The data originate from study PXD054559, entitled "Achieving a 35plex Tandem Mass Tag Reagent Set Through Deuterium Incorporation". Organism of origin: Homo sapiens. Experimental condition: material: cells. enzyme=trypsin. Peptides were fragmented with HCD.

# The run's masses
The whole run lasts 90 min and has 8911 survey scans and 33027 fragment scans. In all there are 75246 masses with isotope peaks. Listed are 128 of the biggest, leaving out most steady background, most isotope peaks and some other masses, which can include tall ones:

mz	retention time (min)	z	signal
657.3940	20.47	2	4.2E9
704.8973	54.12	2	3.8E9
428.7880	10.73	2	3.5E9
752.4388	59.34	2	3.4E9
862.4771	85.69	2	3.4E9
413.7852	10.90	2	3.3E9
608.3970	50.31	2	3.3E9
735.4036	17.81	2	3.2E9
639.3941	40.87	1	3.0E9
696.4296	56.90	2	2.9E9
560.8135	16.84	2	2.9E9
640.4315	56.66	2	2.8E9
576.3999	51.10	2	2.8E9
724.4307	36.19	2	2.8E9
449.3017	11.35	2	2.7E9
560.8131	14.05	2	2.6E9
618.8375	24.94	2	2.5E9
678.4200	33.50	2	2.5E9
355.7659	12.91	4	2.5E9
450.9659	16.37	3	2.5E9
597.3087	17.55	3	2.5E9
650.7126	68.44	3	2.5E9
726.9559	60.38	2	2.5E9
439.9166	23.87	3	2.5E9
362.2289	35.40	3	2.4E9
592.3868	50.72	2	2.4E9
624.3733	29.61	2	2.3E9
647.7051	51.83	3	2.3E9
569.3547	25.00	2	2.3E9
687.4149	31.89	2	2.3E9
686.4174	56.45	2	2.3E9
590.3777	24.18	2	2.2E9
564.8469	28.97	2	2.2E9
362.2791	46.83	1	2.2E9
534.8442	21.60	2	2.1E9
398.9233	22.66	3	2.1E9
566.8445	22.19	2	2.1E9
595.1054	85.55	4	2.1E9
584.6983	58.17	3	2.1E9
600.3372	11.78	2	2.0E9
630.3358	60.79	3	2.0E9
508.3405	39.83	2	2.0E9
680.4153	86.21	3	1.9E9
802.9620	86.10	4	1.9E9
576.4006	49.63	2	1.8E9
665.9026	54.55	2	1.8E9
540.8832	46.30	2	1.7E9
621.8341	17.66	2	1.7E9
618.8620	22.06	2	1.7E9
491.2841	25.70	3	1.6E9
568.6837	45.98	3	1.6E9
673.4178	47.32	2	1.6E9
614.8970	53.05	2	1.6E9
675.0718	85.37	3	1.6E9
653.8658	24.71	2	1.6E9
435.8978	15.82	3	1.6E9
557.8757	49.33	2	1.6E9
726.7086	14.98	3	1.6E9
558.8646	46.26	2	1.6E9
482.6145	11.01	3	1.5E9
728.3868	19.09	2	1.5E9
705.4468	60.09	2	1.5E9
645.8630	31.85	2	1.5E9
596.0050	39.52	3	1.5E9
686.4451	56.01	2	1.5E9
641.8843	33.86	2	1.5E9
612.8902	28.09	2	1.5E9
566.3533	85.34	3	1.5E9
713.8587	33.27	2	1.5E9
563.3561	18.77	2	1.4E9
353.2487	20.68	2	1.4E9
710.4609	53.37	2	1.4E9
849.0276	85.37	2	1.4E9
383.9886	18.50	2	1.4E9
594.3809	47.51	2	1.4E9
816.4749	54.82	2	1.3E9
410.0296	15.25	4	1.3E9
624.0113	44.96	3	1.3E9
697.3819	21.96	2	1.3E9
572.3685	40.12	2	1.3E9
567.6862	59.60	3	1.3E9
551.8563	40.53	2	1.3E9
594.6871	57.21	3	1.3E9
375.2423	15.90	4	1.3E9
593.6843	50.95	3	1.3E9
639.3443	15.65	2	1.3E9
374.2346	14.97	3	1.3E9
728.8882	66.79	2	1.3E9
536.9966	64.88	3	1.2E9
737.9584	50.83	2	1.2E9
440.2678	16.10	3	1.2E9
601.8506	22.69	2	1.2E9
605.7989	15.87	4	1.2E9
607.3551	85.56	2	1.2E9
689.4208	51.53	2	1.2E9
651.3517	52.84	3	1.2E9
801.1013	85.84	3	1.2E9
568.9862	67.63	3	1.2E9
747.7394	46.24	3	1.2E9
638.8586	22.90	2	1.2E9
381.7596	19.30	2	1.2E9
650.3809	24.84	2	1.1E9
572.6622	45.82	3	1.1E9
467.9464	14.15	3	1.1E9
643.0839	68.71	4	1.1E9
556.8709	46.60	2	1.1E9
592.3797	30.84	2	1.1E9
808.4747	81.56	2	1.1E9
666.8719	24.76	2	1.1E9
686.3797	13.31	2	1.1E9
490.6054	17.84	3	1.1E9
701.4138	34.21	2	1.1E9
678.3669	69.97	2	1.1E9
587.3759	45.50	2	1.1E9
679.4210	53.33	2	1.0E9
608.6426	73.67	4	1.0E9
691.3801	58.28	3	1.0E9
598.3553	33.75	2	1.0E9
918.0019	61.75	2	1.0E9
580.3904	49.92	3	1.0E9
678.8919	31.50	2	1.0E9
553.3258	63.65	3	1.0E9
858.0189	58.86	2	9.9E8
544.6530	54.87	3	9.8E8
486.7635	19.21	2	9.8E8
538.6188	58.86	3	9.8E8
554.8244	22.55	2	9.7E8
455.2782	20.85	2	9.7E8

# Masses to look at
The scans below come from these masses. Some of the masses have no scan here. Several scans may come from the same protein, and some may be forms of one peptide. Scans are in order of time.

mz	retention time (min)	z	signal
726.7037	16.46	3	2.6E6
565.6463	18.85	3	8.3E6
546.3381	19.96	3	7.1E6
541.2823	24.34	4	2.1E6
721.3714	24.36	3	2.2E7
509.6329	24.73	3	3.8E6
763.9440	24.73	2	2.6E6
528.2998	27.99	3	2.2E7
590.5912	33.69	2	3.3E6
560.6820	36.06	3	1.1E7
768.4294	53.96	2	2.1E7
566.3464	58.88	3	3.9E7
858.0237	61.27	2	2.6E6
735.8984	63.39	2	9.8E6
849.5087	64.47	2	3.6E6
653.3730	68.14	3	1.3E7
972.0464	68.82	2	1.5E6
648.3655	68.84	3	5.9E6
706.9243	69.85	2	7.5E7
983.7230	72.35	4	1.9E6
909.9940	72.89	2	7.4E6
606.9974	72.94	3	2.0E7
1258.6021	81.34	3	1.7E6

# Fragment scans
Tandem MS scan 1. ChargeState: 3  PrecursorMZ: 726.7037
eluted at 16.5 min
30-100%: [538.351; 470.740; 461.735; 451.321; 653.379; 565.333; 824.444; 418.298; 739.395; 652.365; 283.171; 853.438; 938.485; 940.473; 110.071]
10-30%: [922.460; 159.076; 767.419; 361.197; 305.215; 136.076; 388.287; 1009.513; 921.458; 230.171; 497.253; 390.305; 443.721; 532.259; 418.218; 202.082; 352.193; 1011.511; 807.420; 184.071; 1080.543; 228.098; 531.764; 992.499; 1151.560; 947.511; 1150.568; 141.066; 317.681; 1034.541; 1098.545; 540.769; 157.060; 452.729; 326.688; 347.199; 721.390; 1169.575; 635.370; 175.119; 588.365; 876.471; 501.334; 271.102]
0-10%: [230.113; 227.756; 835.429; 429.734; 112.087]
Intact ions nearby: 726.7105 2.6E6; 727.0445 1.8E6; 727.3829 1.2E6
Top hit: (tmtpro)-IM(ox)SSNSASAANGNDSK(tmtpro)
Reliability: firm
Close rivals: nothing close
From: Polypyrimidine tract-binding protein 1 (PTBP1, P26599)
Peak annotations: 451.321 y1, 538.351 y2, 653.379 y3, 767.419 y4, 824.444 y5, 938.485 y6, 1009.513 y7, 418.298 b1, 565.333 b2, 652.365 b3, 739.395 b4, 853.438 b5, 940.473 b6, 1011.511 b7, 1098.545 b8, 1169.575 b9, 635.370 y3-H2O, 807.420 y5-NH3, 921.458 y6-NH3, 992.499 y7-NH3, 1150.568 y9-NH3, 501.334 b2-CH4SO, 588.365 b3-CH4SO, 721.390 b4-H2O, 835.429 b5-H2O, 876.471 b6-CH4SO, 922.460 b6-H2O, 947.511 b7-CH4SO, 1034.541 b8-CH4SO, 1151.560 b9-H2O, 390.305 a1, 141.066 int. SA-H2O, 159.076 int. SA, 184.071 int. SN-H2O, 202.082 int. SN, 230.113 int. ASA, 305.215 whole tag

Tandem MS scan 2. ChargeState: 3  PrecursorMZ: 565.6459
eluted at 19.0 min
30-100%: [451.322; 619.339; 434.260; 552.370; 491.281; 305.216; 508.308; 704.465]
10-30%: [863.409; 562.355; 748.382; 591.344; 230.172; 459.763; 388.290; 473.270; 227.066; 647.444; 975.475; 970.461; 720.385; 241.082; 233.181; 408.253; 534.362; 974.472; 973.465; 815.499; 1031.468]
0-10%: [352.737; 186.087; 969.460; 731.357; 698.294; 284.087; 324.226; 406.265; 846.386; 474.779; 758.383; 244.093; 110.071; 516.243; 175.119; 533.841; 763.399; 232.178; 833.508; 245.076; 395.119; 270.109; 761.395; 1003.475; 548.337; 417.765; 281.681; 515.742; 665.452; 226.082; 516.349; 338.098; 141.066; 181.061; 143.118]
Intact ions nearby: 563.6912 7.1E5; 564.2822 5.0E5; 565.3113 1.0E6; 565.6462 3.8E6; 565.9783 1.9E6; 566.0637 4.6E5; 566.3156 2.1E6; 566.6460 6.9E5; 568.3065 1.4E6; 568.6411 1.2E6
Top hit: unassigned

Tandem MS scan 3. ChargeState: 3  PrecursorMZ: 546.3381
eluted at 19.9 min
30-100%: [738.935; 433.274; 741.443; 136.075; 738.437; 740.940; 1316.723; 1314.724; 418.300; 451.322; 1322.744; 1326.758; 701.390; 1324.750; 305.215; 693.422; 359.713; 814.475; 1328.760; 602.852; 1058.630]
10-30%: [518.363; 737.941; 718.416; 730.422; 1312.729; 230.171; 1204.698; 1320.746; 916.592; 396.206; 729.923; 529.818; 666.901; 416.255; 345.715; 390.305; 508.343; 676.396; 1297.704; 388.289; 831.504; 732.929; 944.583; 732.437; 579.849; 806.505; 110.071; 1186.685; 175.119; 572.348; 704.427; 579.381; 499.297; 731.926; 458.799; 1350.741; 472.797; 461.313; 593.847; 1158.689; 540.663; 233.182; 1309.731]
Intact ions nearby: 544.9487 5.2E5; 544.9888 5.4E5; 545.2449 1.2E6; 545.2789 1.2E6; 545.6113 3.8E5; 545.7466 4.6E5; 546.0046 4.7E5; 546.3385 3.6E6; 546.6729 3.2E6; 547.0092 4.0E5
Top hit: (tmtpro)-RQELLNQK(tmtpro)
Reliability: firm
Close rivals: nothing close
From: Intersectin-2 (ITSN2, Q9NZM3)
Peak annotations: 451.322 y1, 579.381 y2, 693.422 y3, 806.505 y4, 461.313 b1, 718.416 b3, 359.713 b3^2, 831.504 b4, 416.255 b4^2, 944.583 b5, 472.797 b5^2, 1058.630 b6, 529.818 b6^2, 1186.685 b7, 593.847 b7^2, 676.396 y3-NH3, 1158.689 y7-H2O, 579.849 y7-H2O^2, 572.348 b2-NH3, 701.390 b3-NH3, 814.475 b4-NH3, 916.592 a5, 540.663 precursor-NH3^3, 305.215 whole tag

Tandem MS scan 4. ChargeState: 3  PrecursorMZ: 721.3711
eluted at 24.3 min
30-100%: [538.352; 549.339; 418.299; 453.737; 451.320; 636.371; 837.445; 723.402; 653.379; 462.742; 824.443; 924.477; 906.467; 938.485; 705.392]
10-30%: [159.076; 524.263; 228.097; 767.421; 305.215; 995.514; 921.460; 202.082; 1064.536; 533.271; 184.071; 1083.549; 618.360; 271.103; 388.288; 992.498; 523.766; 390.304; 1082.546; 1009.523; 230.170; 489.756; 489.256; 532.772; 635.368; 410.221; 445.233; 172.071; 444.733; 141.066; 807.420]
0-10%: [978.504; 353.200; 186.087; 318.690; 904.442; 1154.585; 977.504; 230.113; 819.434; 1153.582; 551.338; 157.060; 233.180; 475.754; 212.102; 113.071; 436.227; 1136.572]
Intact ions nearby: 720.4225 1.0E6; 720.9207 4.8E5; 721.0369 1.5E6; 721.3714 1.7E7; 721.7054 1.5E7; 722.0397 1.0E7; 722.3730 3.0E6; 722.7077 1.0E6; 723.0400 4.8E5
Against scan 1, this peptide measures about 16.00 Da lighter. The peaks in common include that scan's b1, y1, y2, y3, y4, y5, y6 and y7. Shifted by that mass: scan 1's b2 to 549.339, b3 to 636.371, b4 to 723.402, b5 to 837.445, b6 to 924.477.
Top hit: (tmtpro)-IMSSNSASAANGNDSK(tmtpro)
Reliability: firm
Close rivals: nothing close
From: Polypyrimidine tract-binding protein 1 (PTBP1, P26599)
Peak annotations: 451.320 y1, 538.352 y2, 653.379 y3, 767.421 y4, 824.443 y5, 938.485 y6, 1009.523 y7, 418.299 b1, 549.339 b2, 636.371 b3, 723.402 b4, 837.445 b5, 924.477 b6, 995.514 b7, 1082.546 b8, 1153.582 b9, 635.368 y3-H2O, 807.420 y5-NH3, 921.460 y6-NH3, 992.498 y7-NH3, 618.360 b3-H2O, 705.392 b4-H2O, 819.434 b5-H2O, 906.467 b6-H2O, 977.504 b7-H2O, 1064.536 b8-H2O, 390.304 a1, 141.066 int. SA-H2O, 159.076 int. SA, 172.071 int. NG, 184.071 int. SN-H2O, 186.087 int. AN, 202.082 int. SN, 212.102 int. ASA-H2O, 230.113 int. ASA, 305.215 whole tag, 978.504 b7-H2O M+1, 1083.549 b8 M+1, 1154.585 b9 M+1

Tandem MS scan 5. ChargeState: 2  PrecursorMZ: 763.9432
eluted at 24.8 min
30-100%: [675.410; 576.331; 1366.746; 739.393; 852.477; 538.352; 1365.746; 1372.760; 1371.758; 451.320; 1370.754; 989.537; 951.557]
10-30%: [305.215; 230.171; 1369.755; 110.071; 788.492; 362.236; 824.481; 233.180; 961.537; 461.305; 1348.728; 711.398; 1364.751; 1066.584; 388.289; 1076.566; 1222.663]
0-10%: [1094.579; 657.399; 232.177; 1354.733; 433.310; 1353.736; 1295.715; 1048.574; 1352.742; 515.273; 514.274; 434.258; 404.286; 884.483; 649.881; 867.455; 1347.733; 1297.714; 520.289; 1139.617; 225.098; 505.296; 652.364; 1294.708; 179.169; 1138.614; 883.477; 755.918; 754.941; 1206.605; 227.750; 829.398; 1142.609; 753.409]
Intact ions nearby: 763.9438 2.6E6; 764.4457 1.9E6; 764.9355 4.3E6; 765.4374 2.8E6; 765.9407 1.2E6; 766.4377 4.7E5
Top hit: (tmtpro)-GVDYIHSK(tmtpro)
Reliability: firm
Close rivals: nothing close
From: Interferon-induced, double-stranded RNA-activated protein kinase (EIF2AK2, P19525)
Peak annotations: 451.320 y1, 538.352 y2, 675.410 y3, 788.492 y4, 951.557 y5, 1066.584 y6, 362.236 b1, 461.305 b2, 576.331 b3, 739.393 b4, 852.477 b5, 989.537 b6, 1076.566 b7, 657.399 y3-H2O, 1048.574 y6-H2O, 433.310 a2, 711.398 a4, 824.481 a5, 961.537 a6, 754.941 precursor-H2O^2, 225.098 int. HS, 110.071 imm(H), 305.215 whole tag

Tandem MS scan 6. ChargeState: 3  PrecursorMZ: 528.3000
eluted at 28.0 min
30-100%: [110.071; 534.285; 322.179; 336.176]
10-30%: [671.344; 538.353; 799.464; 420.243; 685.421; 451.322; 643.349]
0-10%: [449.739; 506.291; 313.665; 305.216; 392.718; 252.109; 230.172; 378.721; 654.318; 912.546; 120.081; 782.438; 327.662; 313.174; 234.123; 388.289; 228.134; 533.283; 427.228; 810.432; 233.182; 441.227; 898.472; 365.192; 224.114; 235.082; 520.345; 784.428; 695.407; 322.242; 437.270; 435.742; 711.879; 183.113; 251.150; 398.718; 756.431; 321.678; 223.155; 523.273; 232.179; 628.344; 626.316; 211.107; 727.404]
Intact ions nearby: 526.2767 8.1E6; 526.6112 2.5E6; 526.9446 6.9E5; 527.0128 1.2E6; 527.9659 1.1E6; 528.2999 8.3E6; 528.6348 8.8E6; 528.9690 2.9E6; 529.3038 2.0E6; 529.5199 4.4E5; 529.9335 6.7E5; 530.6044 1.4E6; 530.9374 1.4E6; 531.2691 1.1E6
Top hit: (tmtpro)-DNHLNFSK(tmtpro)
Reliability: firm
Close rivals: nothing close
From: Intersectin-2 (ITSN2, Q9NZM3)
Peak annotations: 451.322 y1, 538.353 y2, 685.421 y3, 799.464 y4, 912.546 y5, 420.243 b1, 534.285 b2, 671.344 b3, 336.176 b3^2, 784.428 b4, 392.718 b4^2, 898.472 b5, 449.739 b5^2, 523.273 b6^2, 520.345 y2-H2O, 782.438 y4-NH3, 654.318 b3-NH3, 327.662 b3-NH3^2, 441.227 b5-NH3^2, 506.291 a2, 643.349 a3, 756.431 a4, 223.155 int. HL-CO, 224.114 int. NH-CO, 228.134 int. LN, 251.150 int. HL, 252.109 int. NH, 365.192 int. NHL, 110.071 imm(H), 120.081 imm(F), 305.216 whole tag

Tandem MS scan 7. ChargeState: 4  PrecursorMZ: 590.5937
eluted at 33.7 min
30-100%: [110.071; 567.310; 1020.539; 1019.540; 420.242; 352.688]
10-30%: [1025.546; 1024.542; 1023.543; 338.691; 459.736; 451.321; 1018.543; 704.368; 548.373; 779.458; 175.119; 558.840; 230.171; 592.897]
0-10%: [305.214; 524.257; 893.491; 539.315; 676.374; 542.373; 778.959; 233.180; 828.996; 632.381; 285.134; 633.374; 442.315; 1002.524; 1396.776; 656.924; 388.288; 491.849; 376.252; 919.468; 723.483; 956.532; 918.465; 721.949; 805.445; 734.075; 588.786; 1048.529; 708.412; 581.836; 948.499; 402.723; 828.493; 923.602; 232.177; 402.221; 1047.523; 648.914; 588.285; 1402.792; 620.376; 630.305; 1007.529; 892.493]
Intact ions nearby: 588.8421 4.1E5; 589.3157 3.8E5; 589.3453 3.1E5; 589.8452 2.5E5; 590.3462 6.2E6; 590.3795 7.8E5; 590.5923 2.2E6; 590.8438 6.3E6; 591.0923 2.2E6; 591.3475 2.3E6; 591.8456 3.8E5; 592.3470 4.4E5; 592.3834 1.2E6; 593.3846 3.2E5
Top hit: (tmtpro)-EEIQENEEAVK(tmtpro)K(tmtpro) with an M+1 precursor
Reliability: fair
Close rivals: nothing close
From: Telomeric repeat-binding factor 2-interacting protein 1 (TERF2IP, Q9NYB0), if the peptide is right
Peak annotations: 451.321 y1, 442.315 y2^2, 491.849 y3^2, 1047.523 b6, 305.214 whole tag, 1048.529 b6 M+1

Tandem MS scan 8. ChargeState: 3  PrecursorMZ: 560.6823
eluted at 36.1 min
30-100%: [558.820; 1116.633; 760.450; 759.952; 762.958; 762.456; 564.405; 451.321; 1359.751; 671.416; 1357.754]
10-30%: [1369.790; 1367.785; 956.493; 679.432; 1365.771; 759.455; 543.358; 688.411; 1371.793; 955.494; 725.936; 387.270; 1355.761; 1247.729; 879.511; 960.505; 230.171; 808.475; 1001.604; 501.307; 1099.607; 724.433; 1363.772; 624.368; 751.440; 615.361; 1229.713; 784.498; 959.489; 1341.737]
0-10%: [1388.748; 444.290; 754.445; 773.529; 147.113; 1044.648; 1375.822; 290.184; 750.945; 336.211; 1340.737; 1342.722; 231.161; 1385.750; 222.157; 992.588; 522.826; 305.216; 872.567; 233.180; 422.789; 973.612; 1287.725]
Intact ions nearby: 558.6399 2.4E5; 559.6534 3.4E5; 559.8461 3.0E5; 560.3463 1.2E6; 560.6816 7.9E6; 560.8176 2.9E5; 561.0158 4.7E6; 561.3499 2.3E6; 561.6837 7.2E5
Top hit: (tmtpro)-RVQLAEDLK(tmtpro)
Reliability: firm
Close rivals: nothing close
From: Dynamin-like GTPase OPA1, mitochondrial (OPA1, O60313)
Peak annotations: 451.321 y1, 564.405 y2, 679.432 y3, 808.475 y4, 879.511 y5, 992.588 y6, 231.161 b1^2, 872.567 b5, 1001.604 b6, 501.307 b6^2, 1116.633 b7, 558.820 b7^2, 1229.713 b8, 615.361 b8^2, 543.358 b2-NH3, 671.416 b3-NH3, 336.211 b3-NH3^2, 784.498 b4-NH3, 1099.607 b7-NH3, 973.612 a6, 305.216 whole tag

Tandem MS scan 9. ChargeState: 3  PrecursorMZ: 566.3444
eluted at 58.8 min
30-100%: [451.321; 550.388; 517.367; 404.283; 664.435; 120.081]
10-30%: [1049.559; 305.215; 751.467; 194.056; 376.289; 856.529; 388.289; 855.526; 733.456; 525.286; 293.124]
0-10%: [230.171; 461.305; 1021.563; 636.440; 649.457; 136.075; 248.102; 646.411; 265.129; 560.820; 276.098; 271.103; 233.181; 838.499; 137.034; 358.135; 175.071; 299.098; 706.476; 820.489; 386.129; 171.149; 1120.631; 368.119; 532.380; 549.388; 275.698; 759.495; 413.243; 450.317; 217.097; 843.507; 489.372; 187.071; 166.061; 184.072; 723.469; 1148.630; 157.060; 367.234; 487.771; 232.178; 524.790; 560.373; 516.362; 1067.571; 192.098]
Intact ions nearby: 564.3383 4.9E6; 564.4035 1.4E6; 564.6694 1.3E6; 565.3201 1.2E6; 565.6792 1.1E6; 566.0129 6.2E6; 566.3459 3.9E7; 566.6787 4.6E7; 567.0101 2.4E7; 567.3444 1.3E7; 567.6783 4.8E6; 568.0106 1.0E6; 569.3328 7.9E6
Top hit: (tmtpro)-VLFSS(-h2o)NGGVVK(tmtpro)
Reliability: tentative
Close rivals: (tmtpro)-VLFS(-h2o)SNGGVVK(tmtpro) [speculative]
From: Polypyrimidine tract-binding protein 1 (PTBP1, P26599), if the peptide is right
Peak annotations (first sequence): 451.321 y1, 550.388 y2, 275.698 y2^2, 649.457 y3, 706.476 y4, 404.283 b1, 517.367 b2, 664.435 b3, 751.467 b4, 820.489 b5, 532.380 y2-H2O, 733.456 b4-H2O, 376.289 a1, 489.372 a2, 636.440 a3, 723.469 a4, 157.060 int. SS(-h2o), 166.061 int. S(-h2o)N-H2O, 184.072 int. S(-h2o)N, 271.103 int. SS(-h2o)N, 120.081 imm(F), 305.215 whole tag

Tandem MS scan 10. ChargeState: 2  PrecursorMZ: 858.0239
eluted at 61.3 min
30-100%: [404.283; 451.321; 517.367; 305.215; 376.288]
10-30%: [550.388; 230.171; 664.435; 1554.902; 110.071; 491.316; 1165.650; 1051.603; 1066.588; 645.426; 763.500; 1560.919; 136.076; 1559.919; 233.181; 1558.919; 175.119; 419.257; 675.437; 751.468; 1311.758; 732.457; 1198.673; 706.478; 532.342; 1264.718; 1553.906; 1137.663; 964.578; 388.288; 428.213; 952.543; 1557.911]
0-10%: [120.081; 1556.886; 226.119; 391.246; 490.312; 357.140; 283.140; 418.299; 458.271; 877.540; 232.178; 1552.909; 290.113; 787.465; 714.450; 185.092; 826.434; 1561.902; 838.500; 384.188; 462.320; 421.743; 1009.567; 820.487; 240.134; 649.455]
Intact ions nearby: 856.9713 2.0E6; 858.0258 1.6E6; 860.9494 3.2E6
Top hit: (tmtpro)-VLFSSNGGVVK(tmtpro)
Reliability: firm
Close rivals: nothing close
From: Polypyrimidine tract-binding protein 1 (PTBP1, P26599)
Peak annotations: 451.321 y1, 550.388 y2, 649.455 y3, 706.478 y4, 763.500 y5, 877.540 y6, 964.578 y7, 1051.603 y8, 1198.673 y9, 1311.758 y10, 404.283 b1, 517.367 b2, 664.435 b3, 751.468 b4, 838.500 b5, 952.543 b6, 1009.567 b7, 1066.588 b8, 1165.650 b9, 1264.718 b10, 820.487 b5-H2O, 376.288 a1, 1137.663 a9, 120.081 imm(F), 305.215 whole tag

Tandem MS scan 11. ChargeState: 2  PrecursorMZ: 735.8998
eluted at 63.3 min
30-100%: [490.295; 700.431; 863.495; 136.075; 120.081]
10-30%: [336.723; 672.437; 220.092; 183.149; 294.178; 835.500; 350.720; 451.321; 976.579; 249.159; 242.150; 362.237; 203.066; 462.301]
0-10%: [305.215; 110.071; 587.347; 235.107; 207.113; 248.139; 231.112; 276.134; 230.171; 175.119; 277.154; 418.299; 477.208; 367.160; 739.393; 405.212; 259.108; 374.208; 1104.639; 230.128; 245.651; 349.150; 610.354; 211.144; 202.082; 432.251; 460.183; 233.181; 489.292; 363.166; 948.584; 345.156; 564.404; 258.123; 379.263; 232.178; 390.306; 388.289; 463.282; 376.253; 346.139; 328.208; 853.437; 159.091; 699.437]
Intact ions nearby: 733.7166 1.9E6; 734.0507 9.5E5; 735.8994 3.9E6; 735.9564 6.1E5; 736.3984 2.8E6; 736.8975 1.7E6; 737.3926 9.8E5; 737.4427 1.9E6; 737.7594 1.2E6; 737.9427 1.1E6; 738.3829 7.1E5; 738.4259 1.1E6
Top hit: (tmtpro)-GQPIYIQFSN
Reliability: firm
Close rivals: nothing close
From: Polypyrimidine tract-binding protein 1 (PTBP1, P26599)
Peak annotations: 220.092 y2, 367.160 y3, 362.237 b1, 490.295 b2, 587.347 b3, 700.431 b4, 863.495 b5, 976.579 b6, 1104.639 b7, 202.082 y2-H2O, 203.066 y2-NH3, 349.150 y3-H2O, 477.208 y4-H2O, 462.301 a2, 672.437 a4, 835.500 a5, 948.584 a6, 183.149 int. PI-CO, 207.113 int. FS-CO, 211.144 int. PI, 235.107 int. FS, 242.150 int. IQ, 248.139 int. QF-CO, 249.159 int. IY-CO, 276.134 int. QF, 277.154 int. IY, 345.156 int. QFS-H2O, 363.166 int. QFS, 374.208 int. PIY, 405.212 int. YIQ, 120.081 imm(F), 136.075 imm(Y), 305.215 whole tag

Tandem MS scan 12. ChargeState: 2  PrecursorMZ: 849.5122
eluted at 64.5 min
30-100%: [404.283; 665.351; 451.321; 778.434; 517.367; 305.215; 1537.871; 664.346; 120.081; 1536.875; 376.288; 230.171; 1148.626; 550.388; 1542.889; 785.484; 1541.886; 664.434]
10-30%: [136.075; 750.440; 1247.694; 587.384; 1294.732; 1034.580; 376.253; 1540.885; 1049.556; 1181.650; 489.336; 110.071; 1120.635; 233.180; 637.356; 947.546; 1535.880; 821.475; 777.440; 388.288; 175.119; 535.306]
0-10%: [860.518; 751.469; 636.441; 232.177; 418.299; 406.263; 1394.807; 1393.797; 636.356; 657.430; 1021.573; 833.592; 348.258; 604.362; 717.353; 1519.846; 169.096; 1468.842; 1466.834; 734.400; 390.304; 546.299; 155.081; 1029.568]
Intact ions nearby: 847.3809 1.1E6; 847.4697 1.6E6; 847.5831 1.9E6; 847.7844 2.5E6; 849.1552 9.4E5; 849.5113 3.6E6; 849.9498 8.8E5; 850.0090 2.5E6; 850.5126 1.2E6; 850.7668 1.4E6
Relative to scan 10, this peptide measures about 17.02 Da lighter. The peaks in common include that scan's b1, b2, b3, b4, y1 and y2. Shifted by that mass: that scan's b8 to 1049.556, b9 to 1148.626, b10 to 1247.694, y6 to 860.518, y7 to 947.546.
Top hit: (tmtpro)-VLFSSN(-nh3)GGVVK(tmtpro)
Reliability: fair
Close rivals: nothing close
From: Polypyrimidine tract-binding protein 1 (PTBP1, P26599), if the peptide is right
Peak annotations: 451.321 y1, 550.388 y2, 860.518 y6, 947.546 y7, 1034.580 y8, 1181.650 y9, 1294.732 y10, 404.283 b1, 517.367 b2, 664.434 b3, 751.469 b4, 1049.556 b8, 1148.626 b9, 1247.694 b10, 376.288 a1, 636.441 a3, 1120.635 a9, 120.081 imm(F), 305.215 whole tag

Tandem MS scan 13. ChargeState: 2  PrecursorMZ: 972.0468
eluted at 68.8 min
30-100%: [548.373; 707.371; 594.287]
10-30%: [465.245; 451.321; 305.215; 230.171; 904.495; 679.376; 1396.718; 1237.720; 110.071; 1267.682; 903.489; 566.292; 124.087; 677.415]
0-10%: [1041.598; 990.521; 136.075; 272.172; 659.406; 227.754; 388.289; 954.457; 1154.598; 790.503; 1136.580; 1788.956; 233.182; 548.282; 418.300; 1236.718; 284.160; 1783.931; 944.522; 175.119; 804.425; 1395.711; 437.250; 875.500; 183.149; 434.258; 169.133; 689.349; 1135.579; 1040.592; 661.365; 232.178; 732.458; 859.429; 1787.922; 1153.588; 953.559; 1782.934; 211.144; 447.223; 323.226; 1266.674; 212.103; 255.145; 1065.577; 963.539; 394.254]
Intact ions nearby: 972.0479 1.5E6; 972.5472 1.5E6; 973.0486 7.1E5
Top hit: (tmtpro)-C(cam)ELPVSYLEPK(tmtpro)
Reliability: firm
Close rivals: nothing close
From: Sideroflexin-2 (SFXN2, Q96NB2)
Peak annotations: 451.321 y1, 548.373 y2, 677.415 y3, 790.503 y4, 953.559 y5, 1040.592 y6, 1236.718 y8, 465.245 b1, 594.287 b2, 707.371 b3, 804.425 b4, 903.489 b5, 990.521 b6, 1153.588 b7, 1266.674 b8, 1395.711 b9, 659.406 y3-H2O, 1135.579 b7-H2O, 437.250 a1, 566.292 a2, 679.376 a3, 875.500 a5, 963.539 precursor-NH3^2, 183.149 int. LP-CO, 211.144 int. LP, 284.160 int. PVS, 447.223 int. PVSY, 689.349 int. PVSYLE, 136.075 imm(Y), 305.215 whole tag

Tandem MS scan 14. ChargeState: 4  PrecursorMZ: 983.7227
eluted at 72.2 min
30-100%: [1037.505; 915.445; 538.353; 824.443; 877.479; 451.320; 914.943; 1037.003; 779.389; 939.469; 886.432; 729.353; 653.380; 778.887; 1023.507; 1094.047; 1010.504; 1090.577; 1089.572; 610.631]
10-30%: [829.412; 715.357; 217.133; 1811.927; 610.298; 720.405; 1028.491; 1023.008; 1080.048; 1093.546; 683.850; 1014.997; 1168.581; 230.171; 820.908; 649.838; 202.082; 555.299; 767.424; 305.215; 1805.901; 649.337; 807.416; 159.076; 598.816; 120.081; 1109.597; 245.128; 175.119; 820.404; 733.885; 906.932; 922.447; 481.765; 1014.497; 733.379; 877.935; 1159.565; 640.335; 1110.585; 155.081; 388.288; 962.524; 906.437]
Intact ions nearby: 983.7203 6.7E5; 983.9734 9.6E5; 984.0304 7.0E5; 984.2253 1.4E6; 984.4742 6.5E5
Top hit: (tmtpro)-RGSDELFSTC(cam)VTNGPFIMSSNSASAAN(deam)GNDSK(tmtpro) with an M+1 precursor
Reliability: good
Close rivals: nothing close
From: Polypyrimidine tract-binding protein 1 (PTBP1, P26599)
Peak annotations: 451.320 y1, 538.353 y2, 653.380 y3, 767.424 y4, 824.443 y5, 939.469 y6, 1010.504 y7, 1168.581 y9, 962.524 b6, 481.765 b6^2, 1109.597 b7, 555.299 b7^2, 598.816 b8^2, 649.337 b9^2, 729.353 b10^2, 778.887 b11^2, 829.412 b12^2, 886.432 b13^2, 914.943 b14^2, 1037.003 b16^2, 1093.546 b17^2, 807.416 y5-NH3, 922.447 y6-NH3, 640.335 b9-H2O^2, 820.404 b12-H2O^2, 906.437 b14-NH3^2, 1028.491 b16-NH3^2, 155.081 int. GP, 159.076 int. SA, 202.082 int. SN, 217.133 int. PF-CO, 245.128 int. PF, 120.081 imm(F), 305.215 whole tag, 649.838 b9^2 M+1, 779.389 b11^2 M+1, 820.908 b12-H2O^2 M+1, 906.932 b14-NH3^2 M+1, 915.445 b14^2 M+1, 1037.505 b16^2 M+1, 1094.047 b17^2 M+1

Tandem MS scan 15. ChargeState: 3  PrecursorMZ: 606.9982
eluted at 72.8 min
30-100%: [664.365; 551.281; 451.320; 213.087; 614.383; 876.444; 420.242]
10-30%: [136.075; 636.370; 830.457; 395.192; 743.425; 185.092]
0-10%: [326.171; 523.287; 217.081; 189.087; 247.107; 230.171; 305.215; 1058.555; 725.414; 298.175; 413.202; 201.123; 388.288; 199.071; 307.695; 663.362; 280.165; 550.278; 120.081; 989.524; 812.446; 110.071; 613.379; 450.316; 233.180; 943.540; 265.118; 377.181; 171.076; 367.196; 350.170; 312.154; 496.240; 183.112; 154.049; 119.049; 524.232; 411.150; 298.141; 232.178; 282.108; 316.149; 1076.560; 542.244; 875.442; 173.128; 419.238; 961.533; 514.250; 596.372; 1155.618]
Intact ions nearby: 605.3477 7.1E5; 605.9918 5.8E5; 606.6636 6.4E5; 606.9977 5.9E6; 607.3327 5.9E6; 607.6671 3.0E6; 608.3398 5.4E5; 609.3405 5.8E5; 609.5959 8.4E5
Top hit: (tmtpro)-DMIPDLSEYK(tmtpro)
Reliability: firm
Close rivals: nothing close
From: Dynamin-like GTPase OPA1, mitochondrial (OPA1, O60313)
Peak annotations: 451.320 y1, 614.383 y2, 307.695 y2^2, 743.425 y3, 830.457 y4, 943.540 y5, 1155.618 y7, 420.242 b1, 551.281 b2, 664.365 b3, 876.444 b5, 989.524 b6, 1076.560 b7, 596.372 y2-H2O, 725.414 y3-H2O, 812.446 y4-H2O, 523.287 a2, 636.370 a3, 961.533 a6, 173.128 int. LS-CO, 183.112 int. LS-H2O, 185.092 int. PD-CO, 189.087 int. SE-CO, 199.071 int. SE-H2O, 201.123 int. LS, 213.087 int. PD, 217.081 int. SE, 298.141 int. DLS-H2O, 316.149 int. DLS, 326.171 int. IPD, 413.202 int. PDLS, 542.244 int. PDLSE, 136.075 imm(Y), 305.215 whole tag

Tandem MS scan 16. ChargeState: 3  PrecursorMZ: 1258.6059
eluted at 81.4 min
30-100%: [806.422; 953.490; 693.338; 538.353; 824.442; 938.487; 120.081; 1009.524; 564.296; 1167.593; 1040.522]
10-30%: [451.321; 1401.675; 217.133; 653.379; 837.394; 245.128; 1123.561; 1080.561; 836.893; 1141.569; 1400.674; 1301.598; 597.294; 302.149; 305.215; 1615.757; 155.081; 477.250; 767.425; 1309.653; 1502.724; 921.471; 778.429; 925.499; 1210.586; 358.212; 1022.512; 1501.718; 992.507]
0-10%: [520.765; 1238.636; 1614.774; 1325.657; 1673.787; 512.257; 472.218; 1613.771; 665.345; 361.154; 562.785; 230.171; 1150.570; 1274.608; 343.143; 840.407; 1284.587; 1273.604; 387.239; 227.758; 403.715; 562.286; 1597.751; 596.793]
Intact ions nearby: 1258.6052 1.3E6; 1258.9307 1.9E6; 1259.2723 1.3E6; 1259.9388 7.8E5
Compared with scan 4, this peptide measures about 1611.70 Da heavier. Shared peaks include that scan's y1, y2, y3, y4, y5, y6 and y7.
Top hit: (tmtpro)-GSDELFSTC(cam)VTNGPFIMSSNSASAANGNDSK(tmtpro)
Reliability: firm
Close rivals: nothing close
From: Polypyrimidine tract-binding protein 1 (PTBP1, P26599)
Peak annotations: 451.321 y1, 538.353 y2, 653.379 y3, 767.425 y4, 824.442 y5, 938.487 y6, 1009.524 y7, 1080.561 y8, 1167.593 y9, 1238.636 y10, 1325.657 y11, 1613.771 y14, 564.296 b3, 693.338 b4, 806.422 b5, 953.490 b6, 1040.522 b7, 1141.569 b8, 1301.598 b9, 1400.674 b10, 1501.718 b11, 1615.757 b12, 1150.570 y9-NH3, 1022.512 b7-H2O, 1123.561 b8-H2O, 1597.751 b12-H2O, 665.345 a4, 778.429 a5, 925.499 a6, 1273.604 a9, 155.081 int. GP, 217.133 int. PF-CO, 245.128 int. PF, 302.149 int. GPF, 343.143 int. TC(cam)V-H2O, 358.212 int. PFI, 361.154 int. TC(cam)V, 120.081 imm(F), 305.215 whole tag, 1274.608 a9 M+1, 1401.675 b10 M+1, 1502.724 b11 M+1, 1614.774 y14 M+1

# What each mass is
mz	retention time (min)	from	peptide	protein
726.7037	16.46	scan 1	(tmtpro)-IM(ox)SSNSASAANGNDSK(tmtpro)	PTBP1
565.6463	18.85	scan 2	not assigned	-
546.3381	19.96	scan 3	(tmtpro)-RQELLNQK(tmtpro)	ITSN2
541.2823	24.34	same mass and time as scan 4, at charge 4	(tmtpro)-IMSSNSASAANGNDSK(tmtpro)	PTBP1
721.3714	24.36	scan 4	(tmtpro)-IMSSNSASAANGNDSK(tmtpro)	PTBP1
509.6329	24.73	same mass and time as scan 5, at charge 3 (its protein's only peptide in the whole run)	(tmtpro)-GVDYIHSK(tmtpro)	EIF2AK2 (rests on one peptide)
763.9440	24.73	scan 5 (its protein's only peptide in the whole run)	(tmtpro)-GVDYIHSK(tmtpro)	EIF2AK2 (rests on one peptide)
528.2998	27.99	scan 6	(tmtpro)-DNHLNFSK(tmtpro)	ITSN2
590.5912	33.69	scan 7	(tmtpro)-EEIQENEEAVK(tmtpro)K(tmtpro) with an M+1 precursor (uncertain)	TERF2IP, if the peptide is right
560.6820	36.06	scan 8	(tmtpro)-RVQLAEDLK(tmtpro)	OPA1
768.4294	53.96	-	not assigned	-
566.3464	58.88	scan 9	(tmtpro)-VLFSS(-h2o)NGGVVK(tmtpro) (only a guess)	PTBP1, if the peptide is right
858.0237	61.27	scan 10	(tmtpro)-VLFSSNGGVVK(tmtpro)	PTBP1
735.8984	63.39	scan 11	(tmtpro)-GQPIYIQFSN	PTBP1
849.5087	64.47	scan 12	(tmtpro)-VLFSSN(-nh3)GGVVK(tmtpro) (uncertain)	PTBP1, if the peptide is right
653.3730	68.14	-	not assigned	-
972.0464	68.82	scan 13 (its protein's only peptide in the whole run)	(tmtpro)-C(cam)ELPVSYLEPK(tmtpro)	SFXN2 (rests on one peptide)
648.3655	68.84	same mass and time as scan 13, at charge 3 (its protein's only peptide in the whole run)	(tmtpro)-C(cam)ELPVSYLEPK(tmtpro)	SFXN2 (rests on one peptide)
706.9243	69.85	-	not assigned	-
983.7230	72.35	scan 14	(tmtpro)-RGSDELFSTC(cam)VTNGPFIMSSNSASAAN(deam)GNDSK(tmtpro) with an M+1 precursor	PTBP1
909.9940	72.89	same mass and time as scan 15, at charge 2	(tmtpro)-DMIPDLSEYK(tmtpro)	OPA1
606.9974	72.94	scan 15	(tmtpro)-DMIPDLSEYK(tmtpro)	OPA1
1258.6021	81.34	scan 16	(tmtpro)-GSDELFSTC(cam)VTNGPFIMSSNSASAANGNDSK(tmtpro)	PTBP1

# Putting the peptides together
- Scans 1, 4, 10, 11, 14 and 16: 5 peptides of Polypyrimidine tract-binding protein 1 (PTBP1, P26599). These scans cover residues 14-45, 123-132 and 498-508 of its 557 residues. Scans 9 and 12 may belong here too.
- Scans 3 and 6: 2 peptides of Intersectin-2 (ITSN2, Q9NZM3). These scans cover residues 467-474 and 914-921 of its 1697 residues.
- Scans 8 and 15: 2 peptides of Dynamin-like GTPase OPA1, mitochondrial (OPA1, O60313). These scans cover residues 124-133 and 932-940 of its 960 residues.